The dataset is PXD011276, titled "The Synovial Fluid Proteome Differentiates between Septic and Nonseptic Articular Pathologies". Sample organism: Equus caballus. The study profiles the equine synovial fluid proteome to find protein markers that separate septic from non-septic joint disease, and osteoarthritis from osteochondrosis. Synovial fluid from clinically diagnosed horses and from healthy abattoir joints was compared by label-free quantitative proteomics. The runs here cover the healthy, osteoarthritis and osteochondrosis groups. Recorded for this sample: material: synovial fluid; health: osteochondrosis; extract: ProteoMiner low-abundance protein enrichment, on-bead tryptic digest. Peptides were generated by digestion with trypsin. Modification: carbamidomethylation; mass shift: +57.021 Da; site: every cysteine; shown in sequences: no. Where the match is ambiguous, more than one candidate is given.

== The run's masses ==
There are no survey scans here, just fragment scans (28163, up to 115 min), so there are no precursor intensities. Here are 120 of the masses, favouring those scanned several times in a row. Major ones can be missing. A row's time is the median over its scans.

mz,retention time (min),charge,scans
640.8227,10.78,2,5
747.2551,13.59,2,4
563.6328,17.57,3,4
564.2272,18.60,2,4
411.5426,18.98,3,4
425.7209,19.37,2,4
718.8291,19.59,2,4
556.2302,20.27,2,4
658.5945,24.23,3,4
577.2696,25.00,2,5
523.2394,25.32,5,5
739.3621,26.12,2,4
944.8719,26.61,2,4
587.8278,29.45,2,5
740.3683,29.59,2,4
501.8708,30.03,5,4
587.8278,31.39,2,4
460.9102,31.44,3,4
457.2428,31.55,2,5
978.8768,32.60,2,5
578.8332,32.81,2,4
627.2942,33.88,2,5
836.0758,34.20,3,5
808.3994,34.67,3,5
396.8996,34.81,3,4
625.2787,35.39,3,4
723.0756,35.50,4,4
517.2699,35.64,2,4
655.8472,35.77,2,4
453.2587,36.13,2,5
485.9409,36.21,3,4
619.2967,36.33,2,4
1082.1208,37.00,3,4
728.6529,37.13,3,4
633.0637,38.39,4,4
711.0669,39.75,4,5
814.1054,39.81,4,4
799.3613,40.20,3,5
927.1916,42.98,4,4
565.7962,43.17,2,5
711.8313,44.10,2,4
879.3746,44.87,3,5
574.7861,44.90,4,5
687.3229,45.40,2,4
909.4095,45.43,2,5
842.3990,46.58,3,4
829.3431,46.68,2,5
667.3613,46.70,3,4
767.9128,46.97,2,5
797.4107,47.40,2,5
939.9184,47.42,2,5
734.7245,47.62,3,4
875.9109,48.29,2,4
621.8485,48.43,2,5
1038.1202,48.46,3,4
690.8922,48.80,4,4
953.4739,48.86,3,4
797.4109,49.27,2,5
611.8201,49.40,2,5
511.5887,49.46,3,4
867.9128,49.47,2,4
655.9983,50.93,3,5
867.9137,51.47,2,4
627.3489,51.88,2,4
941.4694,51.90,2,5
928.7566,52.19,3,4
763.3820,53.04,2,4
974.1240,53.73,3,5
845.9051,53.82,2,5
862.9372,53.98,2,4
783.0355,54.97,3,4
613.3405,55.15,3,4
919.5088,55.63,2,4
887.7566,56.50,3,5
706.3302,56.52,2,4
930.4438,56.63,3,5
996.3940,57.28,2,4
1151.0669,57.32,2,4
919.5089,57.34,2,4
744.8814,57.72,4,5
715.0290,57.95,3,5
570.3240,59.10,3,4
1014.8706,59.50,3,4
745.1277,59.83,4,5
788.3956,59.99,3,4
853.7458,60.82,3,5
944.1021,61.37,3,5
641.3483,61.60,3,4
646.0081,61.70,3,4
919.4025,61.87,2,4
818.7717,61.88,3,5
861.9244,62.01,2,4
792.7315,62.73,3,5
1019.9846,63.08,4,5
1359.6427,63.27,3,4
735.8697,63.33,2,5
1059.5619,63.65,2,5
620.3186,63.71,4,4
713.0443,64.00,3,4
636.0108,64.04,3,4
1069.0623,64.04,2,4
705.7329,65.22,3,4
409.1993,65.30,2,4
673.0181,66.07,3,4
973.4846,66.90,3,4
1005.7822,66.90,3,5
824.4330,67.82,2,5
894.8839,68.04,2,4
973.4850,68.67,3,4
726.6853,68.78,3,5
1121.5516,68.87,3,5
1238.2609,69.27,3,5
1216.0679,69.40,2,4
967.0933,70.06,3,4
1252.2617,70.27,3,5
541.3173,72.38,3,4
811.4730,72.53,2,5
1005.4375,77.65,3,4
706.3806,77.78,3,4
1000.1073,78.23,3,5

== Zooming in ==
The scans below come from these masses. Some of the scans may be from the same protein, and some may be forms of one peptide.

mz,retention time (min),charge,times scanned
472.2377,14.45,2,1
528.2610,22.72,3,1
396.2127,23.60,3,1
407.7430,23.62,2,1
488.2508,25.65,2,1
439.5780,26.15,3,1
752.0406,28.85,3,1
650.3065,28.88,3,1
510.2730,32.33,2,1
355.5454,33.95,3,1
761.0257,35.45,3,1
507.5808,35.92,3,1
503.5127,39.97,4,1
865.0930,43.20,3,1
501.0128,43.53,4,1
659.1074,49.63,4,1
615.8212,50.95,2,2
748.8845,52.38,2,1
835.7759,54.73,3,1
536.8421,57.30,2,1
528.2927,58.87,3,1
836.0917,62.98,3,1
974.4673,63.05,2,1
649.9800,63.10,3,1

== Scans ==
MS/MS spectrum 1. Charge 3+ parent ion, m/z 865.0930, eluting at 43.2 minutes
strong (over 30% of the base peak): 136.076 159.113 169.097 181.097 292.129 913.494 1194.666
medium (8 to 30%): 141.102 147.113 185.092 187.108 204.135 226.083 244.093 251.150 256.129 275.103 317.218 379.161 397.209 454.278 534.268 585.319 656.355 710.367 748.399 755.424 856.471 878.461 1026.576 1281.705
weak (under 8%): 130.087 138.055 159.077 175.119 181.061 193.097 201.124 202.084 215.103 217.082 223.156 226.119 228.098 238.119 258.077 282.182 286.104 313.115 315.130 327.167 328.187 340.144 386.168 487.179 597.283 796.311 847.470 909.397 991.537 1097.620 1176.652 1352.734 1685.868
Marked peaks: 147.113: y1 +K | 204.135: y2 +G | 317.218: y3 +L | 159.113: y3++ | 454.278: y4 +H | 585.319: y5 +M | 656.355: y6 +A | 755.424: y7 +V | 856.471: y8 +T | 913.494: y9 +G | 1026.576: y10 +I | 1097.620: y11 +A | 1194.666: y12 +P | 1281.705: y13 +S | 1352.734: y14 +A | 292.129: b2 +YQ | 379.161: b3 +S | 796.311: b7 | 909.397: b8 +L | 130.087: y1-NH3 | 187.108: y2-NH3 | 1176.652: y12-H2O | 275.103: b2-NH3 | 141.102: internal PA-CO | 159.077: internal SA | 169.097: internal PA | 185.092: internal SP | 201.124: internal SL | 202.084: internal NS | 217.082: internal SE | 223.156: internal HL-CO | 226.083: internal EN-H2O | 238.119: internal ASP-H2O | 244.093: internal EN | 251.150: internal HL | 256.129: internal ASP | 282.182: internal PAI | 327.167: internal AASP | 340.144: internal AMH | 136.076: imm. Y
Proposed peptides:
* YQSSENSLSSSAASPAIGTVAMHLGK | 0.99

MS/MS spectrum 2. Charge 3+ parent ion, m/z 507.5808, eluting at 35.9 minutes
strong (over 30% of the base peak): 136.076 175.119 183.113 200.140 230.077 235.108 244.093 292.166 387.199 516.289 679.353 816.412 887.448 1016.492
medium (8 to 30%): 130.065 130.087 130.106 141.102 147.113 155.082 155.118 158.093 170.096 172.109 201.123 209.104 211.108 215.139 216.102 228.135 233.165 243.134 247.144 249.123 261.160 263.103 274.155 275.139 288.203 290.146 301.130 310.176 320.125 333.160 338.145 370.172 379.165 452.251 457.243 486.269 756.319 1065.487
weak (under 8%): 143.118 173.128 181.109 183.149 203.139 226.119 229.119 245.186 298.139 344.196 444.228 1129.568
Marked peaks: 175.119: y1 +R | 288.203: y2 +L | 516.289: y4 +NN | 679.353: y5 +Y | 816.412: y6 +H | 887.448: y7 +A | 444.228: y7++ | 1016.492: y8 +E | 1129.568: y9 +L | 244.093: b3 +AGD | 158.093: y1-NH3 | 320.125: internal GDF | 338.145: internal EAH | 136.076: imm. Y
Proposed peptides:
* AGDFLEAHYNNLR via the M+1 peak | 0.90

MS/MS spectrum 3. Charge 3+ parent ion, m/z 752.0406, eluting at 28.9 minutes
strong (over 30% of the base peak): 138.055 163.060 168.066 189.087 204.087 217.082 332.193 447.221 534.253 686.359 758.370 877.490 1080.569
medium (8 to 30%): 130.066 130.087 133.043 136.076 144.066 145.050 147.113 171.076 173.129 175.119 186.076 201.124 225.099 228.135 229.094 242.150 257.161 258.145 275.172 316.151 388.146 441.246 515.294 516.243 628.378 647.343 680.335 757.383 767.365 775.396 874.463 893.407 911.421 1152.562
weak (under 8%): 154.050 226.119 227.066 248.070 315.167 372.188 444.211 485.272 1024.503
Marked peaks: 147.113: y1 +K | 275.172: y2 +Q | 332.193: y3 +G | 447.221: y4 +N(deam) | 534.253: y5 +S | 647.343: y6 +L | 775.396: y7 +Q | 874.463: y8 +V | 217.082: b2 +SE | 316.151: b3 +V | 444.211: b4 +Q | 680.335: b6 +VH | 767.365: b7 +S | 911.421: b9 +GS | 1024.503: b10 +L | 1152.562: b11 +Q | 130.087: y1-NH3 | 257.161: y2-H2O | 258.145: y2-NH3 | 315.167: y3-NH3 | 516.243: y5-H2O | 757.383: y7-H2O | 758.370: y7-NH3 | 893.407: b9-H2O | 189.087: a2 | 388.146: internal SN(deam)GQ
Proposed peptides:
* SEVQVHSGSLQNNVQLSN(deam)GQK | 0.99

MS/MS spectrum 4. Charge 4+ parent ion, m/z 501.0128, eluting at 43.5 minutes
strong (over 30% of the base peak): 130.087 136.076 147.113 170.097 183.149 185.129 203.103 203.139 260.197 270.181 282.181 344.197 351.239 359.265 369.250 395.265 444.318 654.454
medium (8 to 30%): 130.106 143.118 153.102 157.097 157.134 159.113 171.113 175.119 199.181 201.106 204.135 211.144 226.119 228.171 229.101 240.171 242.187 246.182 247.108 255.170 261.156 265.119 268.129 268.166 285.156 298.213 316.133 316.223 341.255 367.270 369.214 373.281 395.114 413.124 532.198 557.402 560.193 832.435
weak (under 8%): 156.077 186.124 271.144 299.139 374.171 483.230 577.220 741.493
Marked peaks: 147.113: y1 +K | 260.197: y2 +I | 373.281: y3 +L | 444.318: y4 +A | 557.402: y5 +L | 654.454: y6 +P | 741.493: y7 +S | 413.124: b3 +CDH | 560.193: b4 +F | 130.087: y1-NH3 | 242.187: y2-H2O | 395.114: b3-H2O | 532.198: a4 | 282.181: internal PLA | 298.213: internal LAL | 316.133: internal PMS | 369.214: internal SPLA | 395.265: internal PLAL
Proposed peptides:
* CDHFKPMSTGVSPLALIK | 0.99

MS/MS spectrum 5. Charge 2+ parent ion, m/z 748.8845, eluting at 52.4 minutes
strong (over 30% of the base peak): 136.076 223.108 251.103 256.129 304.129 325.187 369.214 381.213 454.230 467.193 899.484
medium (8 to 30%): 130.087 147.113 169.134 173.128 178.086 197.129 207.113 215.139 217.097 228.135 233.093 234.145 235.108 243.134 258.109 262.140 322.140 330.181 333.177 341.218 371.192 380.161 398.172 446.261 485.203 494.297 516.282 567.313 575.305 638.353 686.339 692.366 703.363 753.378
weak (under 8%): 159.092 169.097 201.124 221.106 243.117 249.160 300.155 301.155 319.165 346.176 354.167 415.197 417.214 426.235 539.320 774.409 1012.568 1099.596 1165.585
Marked peaks: 147.113: y1 +K | 262.140: y2 +D | 333.177: y3 +A | 446.261: y4 +L | 575.305: y5 +E | 703.363: y6 +Q | 899.484: y8 +PV | 1012.568: y9 +I | 1099.596: y10 +S | 251.103: b2 +YS | 398.172: b3 +F | 485.203: b4 +S | 130.087: y1-NH3 | 686.339: y6-NH3 | 233.093: b2-H2O | 380.161: b3-H2O | 467.193: b4-H2O | 223.108: a2 | 169.134: internal PV-CO | 173.128: internal SI-CO | 197.129: internal PV | 201.124: internal SI | 207.113: internal SF-CO | 215.139: internal EL-CO | 217.097: internal SF-H2O | 228.135: internal VQ | 235.108: internal SF | 243.134: internal EL | 258.109: internal QE | 300.155: internal LAD | 304.129: internal SFS-H2O | 322.140: internal SFS | 325.187: internal PVQ | 371.192: internal QEL | 454.230: internal PVQE | 567.313: internal PVQEL | 638.353: internal PVQELA | 136.076: imm. Y
Proposed peptides:
* YSFSIPVQELADK | 0.99

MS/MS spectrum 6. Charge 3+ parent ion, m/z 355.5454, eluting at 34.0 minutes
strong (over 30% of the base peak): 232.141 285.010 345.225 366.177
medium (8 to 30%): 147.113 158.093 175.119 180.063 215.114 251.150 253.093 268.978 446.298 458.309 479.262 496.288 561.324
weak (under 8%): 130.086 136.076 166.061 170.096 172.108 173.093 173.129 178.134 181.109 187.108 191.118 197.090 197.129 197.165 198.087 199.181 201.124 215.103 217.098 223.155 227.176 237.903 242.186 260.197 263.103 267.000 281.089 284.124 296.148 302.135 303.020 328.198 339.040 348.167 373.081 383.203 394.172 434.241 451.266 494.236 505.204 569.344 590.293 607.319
Marked peaks: 175.119: y1 +R | 232.141: y2 +G | 345.225: y3 +L | 458.309: y4 +L | 251.150: b2 +LH | 366.177: b3 +D | 479.262: b4 +L | 607.319: b5 +Q | 158.093: y1-NH3 | 215.114: y2-NH3 | 328.198: y3-NH3 | 569.344: y5-NH3 | 348.167: b3-H2O | 590.293: b5-NH3 | 223.155: a2 | 451.266: a4 | 199.181: internal LL-CO | 227.176: internal LL | 253.093: internal HD | 494.236: internal HDLQ
Proposed peptides:
* LHDLQLLGR | 0.99

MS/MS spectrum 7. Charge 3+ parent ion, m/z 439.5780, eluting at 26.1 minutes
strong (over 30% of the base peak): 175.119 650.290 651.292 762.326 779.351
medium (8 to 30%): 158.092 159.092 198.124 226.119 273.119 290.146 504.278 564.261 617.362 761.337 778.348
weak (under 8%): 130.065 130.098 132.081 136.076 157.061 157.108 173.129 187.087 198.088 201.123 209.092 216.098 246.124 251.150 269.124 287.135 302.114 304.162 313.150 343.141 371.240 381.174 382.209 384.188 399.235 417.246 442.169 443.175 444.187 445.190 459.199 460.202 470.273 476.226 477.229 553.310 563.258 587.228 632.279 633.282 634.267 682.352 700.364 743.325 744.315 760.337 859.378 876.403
Marked peaks: 175.119: y1 +R | 304.162: y2 +E | 417.246: y3 +I | 504.278: y4 +S | 617.362: y5 +I | 399.235: b4 | 470.273: b5 +A | 700.364: b7 +TE | 157.108: y1-H2O | 158.092: y1-NH3 | 287.135: y2-NH3 | 382.209: b4-NH3 | 553.310: b6-H2O | 682.352: b7-H2O | 371.240: a4
Proposed peptides:
* KGNVATEISIER | 0.99

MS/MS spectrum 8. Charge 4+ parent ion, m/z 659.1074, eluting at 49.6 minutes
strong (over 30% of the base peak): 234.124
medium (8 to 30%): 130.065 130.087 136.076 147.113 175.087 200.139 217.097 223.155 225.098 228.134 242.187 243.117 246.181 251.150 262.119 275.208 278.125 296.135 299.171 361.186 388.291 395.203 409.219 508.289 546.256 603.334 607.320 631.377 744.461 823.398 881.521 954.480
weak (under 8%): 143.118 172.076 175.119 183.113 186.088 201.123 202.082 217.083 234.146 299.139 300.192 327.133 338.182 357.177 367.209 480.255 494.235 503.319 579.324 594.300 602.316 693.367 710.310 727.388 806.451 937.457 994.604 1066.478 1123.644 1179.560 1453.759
Marked peaks: 147.113: y1 +K | 275.208: y2 +K | 388.291: y3 +L | 503.319: y4 +D | 631.377: y5 +Q | 744.461: y6 +I | 881.521: y7 +H | 994.604: y8 +L | 1123.644: y9 +E | 1453.759: y12 +NSE | 727.388: y12++ | 262.119: b2 +NF | 361.186: b3 +V | 954.480: b9 | 130.087: y1-NH3 | 937.457: b9-NH3 | 234.124: a2 | 186.088: internal AN | 200.139: internal NI-CO | 202.082: internal NS | 217.083: internal SE | 223.155: internal HI-CO | 225.098: internal SH | 228.134: internal NI | 242.187: internal LK | 251.150: internal HI | 278.125: internal ASH-H2O | 296.135: internal ASH | 299.171: internal IAN | 338.182: internal SHI | 357.177: internal IQD | 395.203: internal VASH | 409.219: internal ASHI | 494.235: internal HIQD
Proposed peptides:
* NFVASHIANILNSEELHIQDLKK | 0.99

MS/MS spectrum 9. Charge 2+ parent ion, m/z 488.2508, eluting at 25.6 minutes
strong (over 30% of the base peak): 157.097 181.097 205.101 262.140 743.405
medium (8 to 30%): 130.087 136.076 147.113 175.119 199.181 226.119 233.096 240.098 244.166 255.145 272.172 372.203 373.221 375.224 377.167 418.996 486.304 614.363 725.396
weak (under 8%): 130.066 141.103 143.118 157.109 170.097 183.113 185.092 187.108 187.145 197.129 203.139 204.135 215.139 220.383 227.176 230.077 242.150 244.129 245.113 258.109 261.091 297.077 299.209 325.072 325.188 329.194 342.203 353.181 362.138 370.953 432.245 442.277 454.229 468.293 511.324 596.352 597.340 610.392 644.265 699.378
Marked peaks: 175.119: y1 +R | 272.172: y2 +P | 373.221: y3 +T | 486.304: y4 +L | 614.363: y5 +Q | 743.405: y6 +E | 372.203: y6++ | 233.096: b2 +TM | 362.138: b3 +E | 157.109: y1-H2O | 255.145: y2-NH3 | 468.293: y4-H2O | 596.352: y5-H2O | 597.340: y5-NH3 | 725.396: y6-H2O | 205.101: a2
Proposed peptides:
* TMEQLTPR | 0.99

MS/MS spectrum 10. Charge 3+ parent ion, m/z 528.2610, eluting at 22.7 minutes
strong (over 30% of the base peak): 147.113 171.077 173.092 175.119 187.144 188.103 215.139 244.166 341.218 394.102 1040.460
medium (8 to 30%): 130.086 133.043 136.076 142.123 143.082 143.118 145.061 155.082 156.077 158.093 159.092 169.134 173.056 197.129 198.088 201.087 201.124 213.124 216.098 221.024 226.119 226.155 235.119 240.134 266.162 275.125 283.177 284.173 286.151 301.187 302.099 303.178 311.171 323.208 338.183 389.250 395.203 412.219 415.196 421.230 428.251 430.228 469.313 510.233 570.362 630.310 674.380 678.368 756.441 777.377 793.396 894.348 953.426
Marked peaks: 147.113: y1 +K | 284.173: y2 +H | 421.230: y3 +H | 678.368: y6 +GSL | 793.396: y7 +D | 953.426: y8 +C | 1040.460: y9 +S | 216.098: b2 +NT | 430.228: b4 +LT | 130.086: y1-NH3 | 266.162: y2-H2O | 198.088: b2-H2O | 412.219: b4-H2O | 188.103: a2 | 301.187: a3 | 338.183: internal SLH | 395.203: internal GSLH | 133.043: imm. C(cam)
Proposed peptides:
* NTLTLSCDGSLHHK | 0.99

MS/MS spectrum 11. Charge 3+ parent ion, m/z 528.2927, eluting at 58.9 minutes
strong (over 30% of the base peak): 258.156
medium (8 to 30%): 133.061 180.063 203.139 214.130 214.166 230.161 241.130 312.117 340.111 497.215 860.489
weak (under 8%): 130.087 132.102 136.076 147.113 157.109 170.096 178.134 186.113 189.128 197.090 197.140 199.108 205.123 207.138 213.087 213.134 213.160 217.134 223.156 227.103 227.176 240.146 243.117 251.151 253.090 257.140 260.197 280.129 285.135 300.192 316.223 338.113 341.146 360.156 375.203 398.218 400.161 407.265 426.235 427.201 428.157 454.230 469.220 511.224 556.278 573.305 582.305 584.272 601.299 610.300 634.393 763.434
Marked peaks: 147.113: y1 +K | 260.197: y2 +L | 407.265: y3 +F | 634.393: y5 +NL | 763.434: y6 +E | 860.489: y7 +P | 610.300: b5 | 130.087: y1-NH3 | 582.305: a5
Proposed peptides:
* LPDFHIPENLFLK | 0.90

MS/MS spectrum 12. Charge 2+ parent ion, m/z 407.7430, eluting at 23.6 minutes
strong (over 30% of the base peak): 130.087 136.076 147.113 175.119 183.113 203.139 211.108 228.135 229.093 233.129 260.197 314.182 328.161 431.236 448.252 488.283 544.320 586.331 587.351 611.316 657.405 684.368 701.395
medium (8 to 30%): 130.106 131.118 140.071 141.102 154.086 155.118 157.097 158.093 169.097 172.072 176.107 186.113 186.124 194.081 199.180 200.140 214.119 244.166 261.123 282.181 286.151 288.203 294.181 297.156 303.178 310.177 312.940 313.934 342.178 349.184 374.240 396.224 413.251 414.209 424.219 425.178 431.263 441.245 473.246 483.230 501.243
Marked peaks: 147.113: y1 +K | 260.197: y2 +I | 374.240: y3 +N | 431.263: y4 +G | 488.283: y5 +G | 587.351: y6 +V | 294.181: y6++ | 701.395: y7 +N | 228.135: b2 +LN | 441.245: b5 +VGG | 130.087: y1-NH3 | 413.251: y4-H2O | 684.368: y7-NH3 | 211.108: b2-NH3 | 310.177: b3-NH3 | 424.219: b5-NH3 | 200.140: a2 | 214.119: internal VGG | 229.093: internal GGN | 328.161: internal NVGG | 342.178: internal GGNI
Proposed peptides:
* LNVGGNIK | 0.99

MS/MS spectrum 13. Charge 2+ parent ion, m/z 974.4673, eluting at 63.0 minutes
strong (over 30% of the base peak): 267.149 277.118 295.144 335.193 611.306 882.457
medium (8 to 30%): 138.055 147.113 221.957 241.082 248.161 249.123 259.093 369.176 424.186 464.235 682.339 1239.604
Marked peaks: 147.113: y1 +K | 248.161: y2 +T | 335.193: y3 +S | 464.235: y4 +E | 611.306: y5 +F | 682.339: y6 +A | 882.457: y8 +SL | 1239.604: y11 +EEV | 295.144: b2 +FF | 424.186: b3 +E | 267.149: a2 | 241.082: internal EE-H2O | 249.123: internal FE-CO | 259.093: internal EE | 277.118: internal FE
Proposed peptides:
* FFEEGVEEVSLAFESTK | 0.99

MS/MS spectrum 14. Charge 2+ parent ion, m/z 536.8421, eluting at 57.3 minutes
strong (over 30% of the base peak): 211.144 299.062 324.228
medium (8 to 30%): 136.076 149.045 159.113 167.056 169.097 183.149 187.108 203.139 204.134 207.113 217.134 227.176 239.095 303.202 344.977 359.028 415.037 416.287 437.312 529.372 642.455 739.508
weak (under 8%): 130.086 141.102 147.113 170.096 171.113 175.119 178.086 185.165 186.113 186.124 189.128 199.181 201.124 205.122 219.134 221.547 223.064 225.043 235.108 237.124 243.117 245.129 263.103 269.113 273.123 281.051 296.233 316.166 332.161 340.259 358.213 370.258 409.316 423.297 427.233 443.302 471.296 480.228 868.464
Marked peaks: 147.113: y1 +K | 204.134: y2 +G | 303.202: y3 +V | 416.287: y4 +L | 529.372: y5 +I | 642.455: y6 +L | 739.508: y7 +P | 370.258: y7++ | 187.108: b2 +VS | 130.086: y1-NH3 | 186.124: y2-H2O | 169.097: b2-H2O | 316.166: b3-H2O | 159.113: a2 | 324.228: internal PLI | 332.161: internal SFP | 340.259: internal LIL | 358.213: internal FPL | 437.312: internal PLIL | 471.296: internal FPLI
Proposed peptides:
* VSFPLILVGK | 0.99

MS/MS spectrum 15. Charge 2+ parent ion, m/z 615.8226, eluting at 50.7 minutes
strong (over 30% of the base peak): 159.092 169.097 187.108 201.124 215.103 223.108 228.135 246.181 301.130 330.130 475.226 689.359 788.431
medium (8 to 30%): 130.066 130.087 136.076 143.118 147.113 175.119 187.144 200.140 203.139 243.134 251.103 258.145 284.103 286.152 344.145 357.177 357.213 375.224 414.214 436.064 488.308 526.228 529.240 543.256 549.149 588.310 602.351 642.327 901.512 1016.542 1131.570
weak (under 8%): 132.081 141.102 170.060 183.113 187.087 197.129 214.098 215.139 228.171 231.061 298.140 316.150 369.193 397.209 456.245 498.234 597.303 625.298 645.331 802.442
Marked peaks: 147.113: y1 +K | 246.181: y2 +V | 375.224: y3 +E | 488.308: y4 +L | 602.351: y5 +N | 788.431: y6 +W | 901.512: y7 +I | 1016.542: y8 +D | 1131.570: y9 +D | 215.103: b2 +VD | 330.130: b3 +D | 130.087: y1-NH3 | 228.171: y2-H2O | 357.213: y3-H2O | 187.108: a2 | 200.140: internal NL-CO | 215.139: internal LE-CO | 228.135: internal NL | 231.061: internal DD | 243.134: internal LE | 301.130: internal WN | 344.145: internal DDI | 357.177: internal NLE | 414.214: internal IWN | 456.245: internal NLEV | 529.240: internal DIWN | 543.256: internal WNLE | 159.092: imm. W
Proposed peptides:
* VDDIWNLEVK | 0.99

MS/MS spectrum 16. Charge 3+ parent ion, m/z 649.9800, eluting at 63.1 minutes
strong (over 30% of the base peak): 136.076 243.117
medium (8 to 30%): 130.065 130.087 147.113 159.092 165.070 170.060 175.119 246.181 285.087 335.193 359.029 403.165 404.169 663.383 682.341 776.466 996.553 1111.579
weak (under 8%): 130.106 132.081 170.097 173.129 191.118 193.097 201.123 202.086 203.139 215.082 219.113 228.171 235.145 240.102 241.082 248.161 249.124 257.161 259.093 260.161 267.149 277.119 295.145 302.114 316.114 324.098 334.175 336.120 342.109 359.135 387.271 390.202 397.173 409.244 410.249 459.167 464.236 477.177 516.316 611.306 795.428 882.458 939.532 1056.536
Same neutral mass as scan 13, in a different charge state and at about the same time. The peaks in common include that scan's b2, y1, y2, y3, y4, y5, y6 and y8.
Marked peaks: 147.113: y1 +K | 248.161: y2 +T | 335.193: y3 +S | 464.236: y4 +E | 611.306: y5 +F | 682.341: y6 +A | 795.428: y7 +L | 882.458: y8 +S | 295.145: b2 +FF | 130.087: y1-NH3 | 267.149: a2
Proposed peptides:
* FFEEGVEEVSLAFESTK | 0.99

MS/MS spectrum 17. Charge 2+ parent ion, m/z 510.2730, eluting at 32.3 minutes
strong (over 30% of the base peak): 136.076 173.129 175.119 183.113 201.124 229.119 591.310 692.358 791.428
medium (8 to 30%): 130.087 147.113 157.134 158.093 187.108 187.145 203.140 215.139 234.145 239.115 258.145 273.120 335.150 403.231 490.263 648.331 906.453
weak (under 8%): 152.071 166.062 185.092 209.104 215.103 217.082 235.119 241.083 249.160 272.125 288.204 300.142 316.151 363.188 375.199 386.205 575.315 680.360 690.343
Marked peaks: 175.119: y1 +R | 403.231: y3 +ID | 490.263: y4 +S | 591.310: y5 +T | 692.358: y6 +T | 791.428: y7 +V | 906.453: y8 +D | 229.119: b2 +LD | 158.093: y1-NH3 | 273.120: y2-NH3 | 386.205: y3-NH3 | 201.124: a2 | 187.108: internal DV-CO | 215.103: internal DV | 316.151: internal DVT
Proposed peptides:
* LDVTTSIDR | 0.99

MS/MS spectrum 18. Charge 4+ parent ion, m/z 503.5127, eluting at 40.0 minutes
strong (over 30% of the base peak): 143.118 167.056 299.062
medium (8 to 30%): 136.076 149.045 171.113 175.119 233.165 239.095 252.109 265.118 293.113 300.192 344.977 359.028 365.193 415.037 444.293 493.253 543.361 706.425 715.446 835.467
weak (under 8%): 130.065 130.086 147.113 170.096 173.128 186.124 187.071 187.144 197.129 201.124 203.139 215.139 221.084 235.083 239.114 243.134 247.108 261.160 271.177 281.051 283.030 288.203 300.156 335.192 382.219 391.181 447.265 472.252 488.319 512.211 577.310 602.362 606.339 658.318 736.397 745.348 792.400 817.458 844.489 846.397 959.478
Marked peaks: 147.113: y1 +K | 335.192: y3 +TS | 472.252: y4 +H | 658.318: y6 +GE | 745.348: y7 +S | 846.397: y8 +T | 959.478: y9 +L | 252.109: b2 +NH | 365.193: b3 +L | 493.253: b4 +Q | 606.339: b5 +L | 792.400: b7 +EG | 130.086: y1-NH3 | 235.083: b2-NH3
Proposed peptides:
* NHLQLEGLFLTSGEHTSK | 0.90
Likely interfering peptide: YEINSLIR, charge 2, m/z 504.28; its peaks: 175.119: y1 | 288.203: y2 | 293.113: b2 | 488.319: y4 | 602.362: y5 | 715.446: y6 | 844.489: y7

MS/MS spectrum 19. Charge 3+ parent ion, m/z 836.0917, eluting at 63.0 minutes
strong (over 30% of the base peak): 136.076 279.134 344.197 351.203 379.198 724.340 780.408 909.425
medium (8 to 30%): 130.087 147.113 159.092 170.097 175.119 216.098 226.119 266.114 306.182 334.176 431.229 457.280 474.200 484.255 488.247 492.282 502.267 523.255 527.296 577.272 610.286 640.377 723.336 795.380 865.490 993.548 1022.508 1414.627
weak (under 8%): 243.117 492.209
Marked peaks: 175.119: y1 +R | 577.272: y4 +SWE | 724.340: y5 +F | 795.380: y6 +A | 909.425: y7 +N | 1022.508: y8 +L | 1414.627: y11 +NDY | 527.296: b5 | 640.377: b6 +L | 865.490: b8 +PQ | 993.548: b9 +Q | 492.209: internal VNDY | 136.076: imm. Y | 159.092: imm. W
Proposed peptides:
* AALDRLPQQVNDYLNAFSWER | 0.99

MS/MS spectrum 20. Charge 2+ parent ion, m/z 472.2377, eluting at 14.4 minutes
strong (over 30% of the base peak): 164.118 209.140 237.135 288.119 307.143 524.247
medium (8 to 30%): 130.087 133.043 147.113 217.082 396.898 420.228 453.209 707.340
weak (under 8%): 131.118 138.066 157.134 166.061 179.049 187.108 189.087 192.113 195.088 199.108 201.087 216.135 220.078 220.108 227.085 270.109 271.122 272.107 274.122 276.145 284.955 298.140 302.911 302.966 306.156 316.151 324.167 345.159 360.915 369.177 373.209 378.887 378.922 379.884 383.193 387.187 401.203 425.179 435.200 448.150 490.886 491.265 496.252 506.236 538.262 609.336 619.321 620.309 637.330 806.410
Marked peaks: 147.113: y1 +K | 307.143: y2 +C | 420.228: y3 +I | 491.265: y4 +A | 620.309: y5 +E | 707.340: y6 +S | 806.410: y7 +V | 237.135: b2 +HV | 324.167: b3 +S | 453.209: b4 +E | 524.247: b5 +A | 637.330: b6 +I | 130.087: y1-NH3 | 306.156: b3-H2O | 435.200: b4-H2O | 506.236: b5-H2O | 619.321: b6-H2O | 209.140: a2 | 496.252: a5 | 609.336: a6 | 187.108: internal VS | 189.087: internal SE-CO | 201.087: internal EA | 217.082: internal SE | 270.109: internal SEA-H2O | 274.122: internal IC | 288.119: internal SEA | 298.140: internal VSE-H2O | 316.151: internal VSE | 345.159: internal AIC | 387.187: internal VSEA | 401.203: internal SEAI | 133.043: imm. C(cam)
Proposed peptides:
* HVSEAICK | 0.99

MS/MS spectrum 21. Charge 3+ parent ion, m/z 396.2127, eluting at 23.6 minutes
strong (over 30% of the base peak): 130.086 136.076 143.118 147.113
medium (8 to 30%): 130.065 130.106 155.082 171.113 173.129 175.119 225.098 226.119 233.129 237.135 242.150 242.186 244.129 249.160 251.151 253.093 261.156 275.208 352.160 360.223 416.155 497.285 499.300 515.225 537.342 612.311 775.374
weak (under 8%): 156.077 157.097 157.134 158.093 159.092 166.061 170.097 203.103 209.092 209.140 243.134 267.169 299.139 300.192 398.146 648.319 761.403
Marked peaks: 147.113: y1 +K | 261.156: y2 +N | 360.223: y3 +V | 497.285: y4 +H | 612.311: y5 +D | 775.374: y6 +Y | 171.113: b2 +AV | 130.086: y1-NH3 | 244.129: y2-NH3 | 143.118: a2 | 157.097: internal VG | 209.140: internal HV-CO | 225.098: internal DH-CO | 237.135: internal HV | 242.150: internal GAL | 253.093: internal DH | 352.160: internal DHV | 416.155: internal YDH | 515.225: internal YDHV | 136.076: imm. Y
Proposed peptides:
* AVGALYDHVNK | 0.99

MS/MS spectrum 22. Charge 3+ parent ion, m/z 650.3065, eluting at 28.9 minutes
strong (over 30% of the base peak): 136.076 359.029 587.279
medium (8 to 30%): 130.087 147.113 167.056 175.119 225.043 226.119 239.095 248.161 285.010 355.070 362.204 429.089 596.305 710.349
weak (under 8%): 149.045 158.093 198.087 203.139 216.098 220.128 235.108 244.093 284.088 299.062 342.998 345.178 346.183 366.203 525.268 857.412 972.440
Marked peaks: 147.113: y1 +K | 248.161: y2 +T | 362.204: y3 +N | 525.268: y4 +Y | 596.305: y5 +A | 710.349: y6 +N | 857.412: y7 +F | 972.440: y8 +D | 130.087: y1-NH3 | 345.178: y3-NH3 | 136.076: imm. Y
Proposed peptides:
* LNKNEYSQDFNAYNTK | 0.99

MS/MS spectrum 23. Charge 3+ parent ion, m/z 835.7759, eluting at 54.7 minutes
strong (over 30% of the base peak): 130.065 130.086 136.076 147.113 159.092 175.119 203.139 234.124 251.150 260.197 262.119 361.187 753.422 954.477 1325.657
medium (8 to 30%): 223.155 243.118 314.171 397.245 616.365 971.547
Compared with scan 8, the neutral mass is about 128.09 Da lighter. Shared peaks include scan 8's b2, b3, b9 and y1. Moved by the same mass: scan 8's y3 to 260.197 (y2 here), y6 to 616.365 (y5 here), y7 to 753.422 (y6 here), y12 to 1325.657 (y11 here).
Marked peaks: 147.113: y1 +K | 260.197: y2 +L | 616.365: y5 +IQD | 753.422: y6 +H | 1325.657: y11 | 262.119: b2 +NF | 361.187: b3 +V | 954.477: b9 | 130.086: y1-NH3 | 234.124: a2 | 223.155: internal HI-CO | 251.150: internal HI
Proposed peptides:
* NFVASHIANILNSEELHIQDLK | 0.90

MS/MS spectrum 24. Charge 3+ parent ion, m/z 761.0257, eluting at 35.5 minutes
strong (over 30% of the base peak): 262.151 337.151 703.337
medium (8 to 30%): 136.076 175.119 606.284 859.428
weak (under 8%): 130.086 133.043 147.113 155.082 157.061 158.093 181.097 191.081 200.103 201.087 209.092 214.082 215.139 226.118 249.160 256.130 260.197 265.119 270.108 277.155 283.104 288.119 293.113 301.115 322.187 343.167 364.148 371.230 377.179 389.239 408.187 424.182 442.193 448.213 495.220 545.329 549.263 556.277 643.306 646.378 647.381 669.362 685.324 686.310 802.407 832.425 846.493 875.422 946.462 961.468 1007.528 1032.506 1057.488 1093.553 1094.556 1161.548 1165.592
Marked peaks: 175.119: y1 +R | 262.151: y2 +S | 377.179: y3 +D | 448.213: y4 +A | 549.263: y5 +T | 606.284: y6 +G | 703.337: y7 +P | 802.407: y8 +V | 859.428: y9 +G | 946.462: y10 +S | 556.277: b4 | 669.362: b5 +I | 832.425: b6 +Y | 961.468: b7 +E | 1032.506: b8 +A | 1161.548: b9 +E | 158.093: y1-NH3 | 685.324: y7-H2O | 686.310: y7-NH3 | 343.167: y7-H2O++ | 155.082: internal PG | 201.087: internal EA | 249.160: internal YI-CO | 256.130: internal PGT | 265.119: internal YT | 270.108: internal AES-H2O | 277.155: internal YI | 288.119: internal AES | 293.113: internal YE | 364.148: internal YEA | 442.193: internal PGTAD | 136.076: imm. Y
Proposed peptides:
* KYTYIYEAESSSGVPGTADSR | 0.99

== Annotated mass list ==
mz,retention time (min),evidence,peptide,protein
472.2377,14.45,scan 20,HVSEAICK,APOB
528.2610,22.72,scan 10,NTLTLSCDGSLHHK,APOB
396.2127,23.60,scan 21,AVGALYDHVNK,APOB
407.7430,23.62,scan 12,LNVGGNIK,APOB
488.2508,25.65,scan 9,TMEQLTPR,APOB
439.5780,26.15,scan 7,KGNVATEISIER,APOB
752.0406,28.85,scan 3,SEVQVHSGSLQNNVQLSN(deam)GQK,APOB
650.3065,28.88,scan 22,LNKNEYSQDFNAYNTK,APOB
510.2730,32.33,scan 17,LDVTTSIDR,APOB
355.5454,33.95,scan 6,LHDLQLLGR,APOB
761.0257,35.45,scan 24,KYTYIYEAESSSGVPGTADSR,APOB
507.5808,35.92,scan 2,AGDFLEAHYNNLR via the M+1 peak,Complement C3 (A0A9L0RG95)
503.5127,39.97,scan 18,NHLQLEGLFLTSGEHTSK,APOB
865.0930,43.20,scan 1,YQSSENSLSSSAASPAIGTVAMHLGK,APOB
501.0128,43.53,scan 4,CDHFKPMSTGVSPLALIK,APOB
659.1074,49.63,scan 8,NFVASHIANILNSEELHIQDLKK,APOB
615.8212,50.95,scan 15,VDDIWNLEVK,APOB
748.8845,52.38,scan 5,YSFSIPVQELADK,APOB
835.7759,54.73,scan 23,NFVASHIANILNSEELHIQDLK,APOB
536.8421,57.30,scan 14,VSFPLILVGK,APOB
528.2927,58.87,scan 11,LPDFHIPENLFLK,APOB
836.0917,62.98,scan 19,AALDRLPQQVNDYLNAFSWER,APOB
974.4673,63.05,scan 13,FFEEGVEEVSLAFESTK,APOB
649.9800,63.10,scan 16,FFEEGVEEVSLAFESTK,APOB

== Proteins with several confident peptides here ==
- Scans 1, 3, 4, 5, 6, 7, 8, 9, 10, 11, 12, 13, 14, 15, 16, 17, 18, 19, 20, 21, 22, 23 and 24: 22 peptides of Apolipoprotein B (APOB, A0A3Q2HRX3). These scans cover residues 46-66, 191-202, 207-224, 250-257, 293-309, 493-500, 586-608, 784-792, 1263-1275, 1411-1424, 1815-1822, 1981-1996, 2107-2127, 3053-3062, 3530-3539, 3561-3578, 3627-3647, 3682-3690, 3709-3721, 3981-4006 and 4065-4075 of its 4562 residues.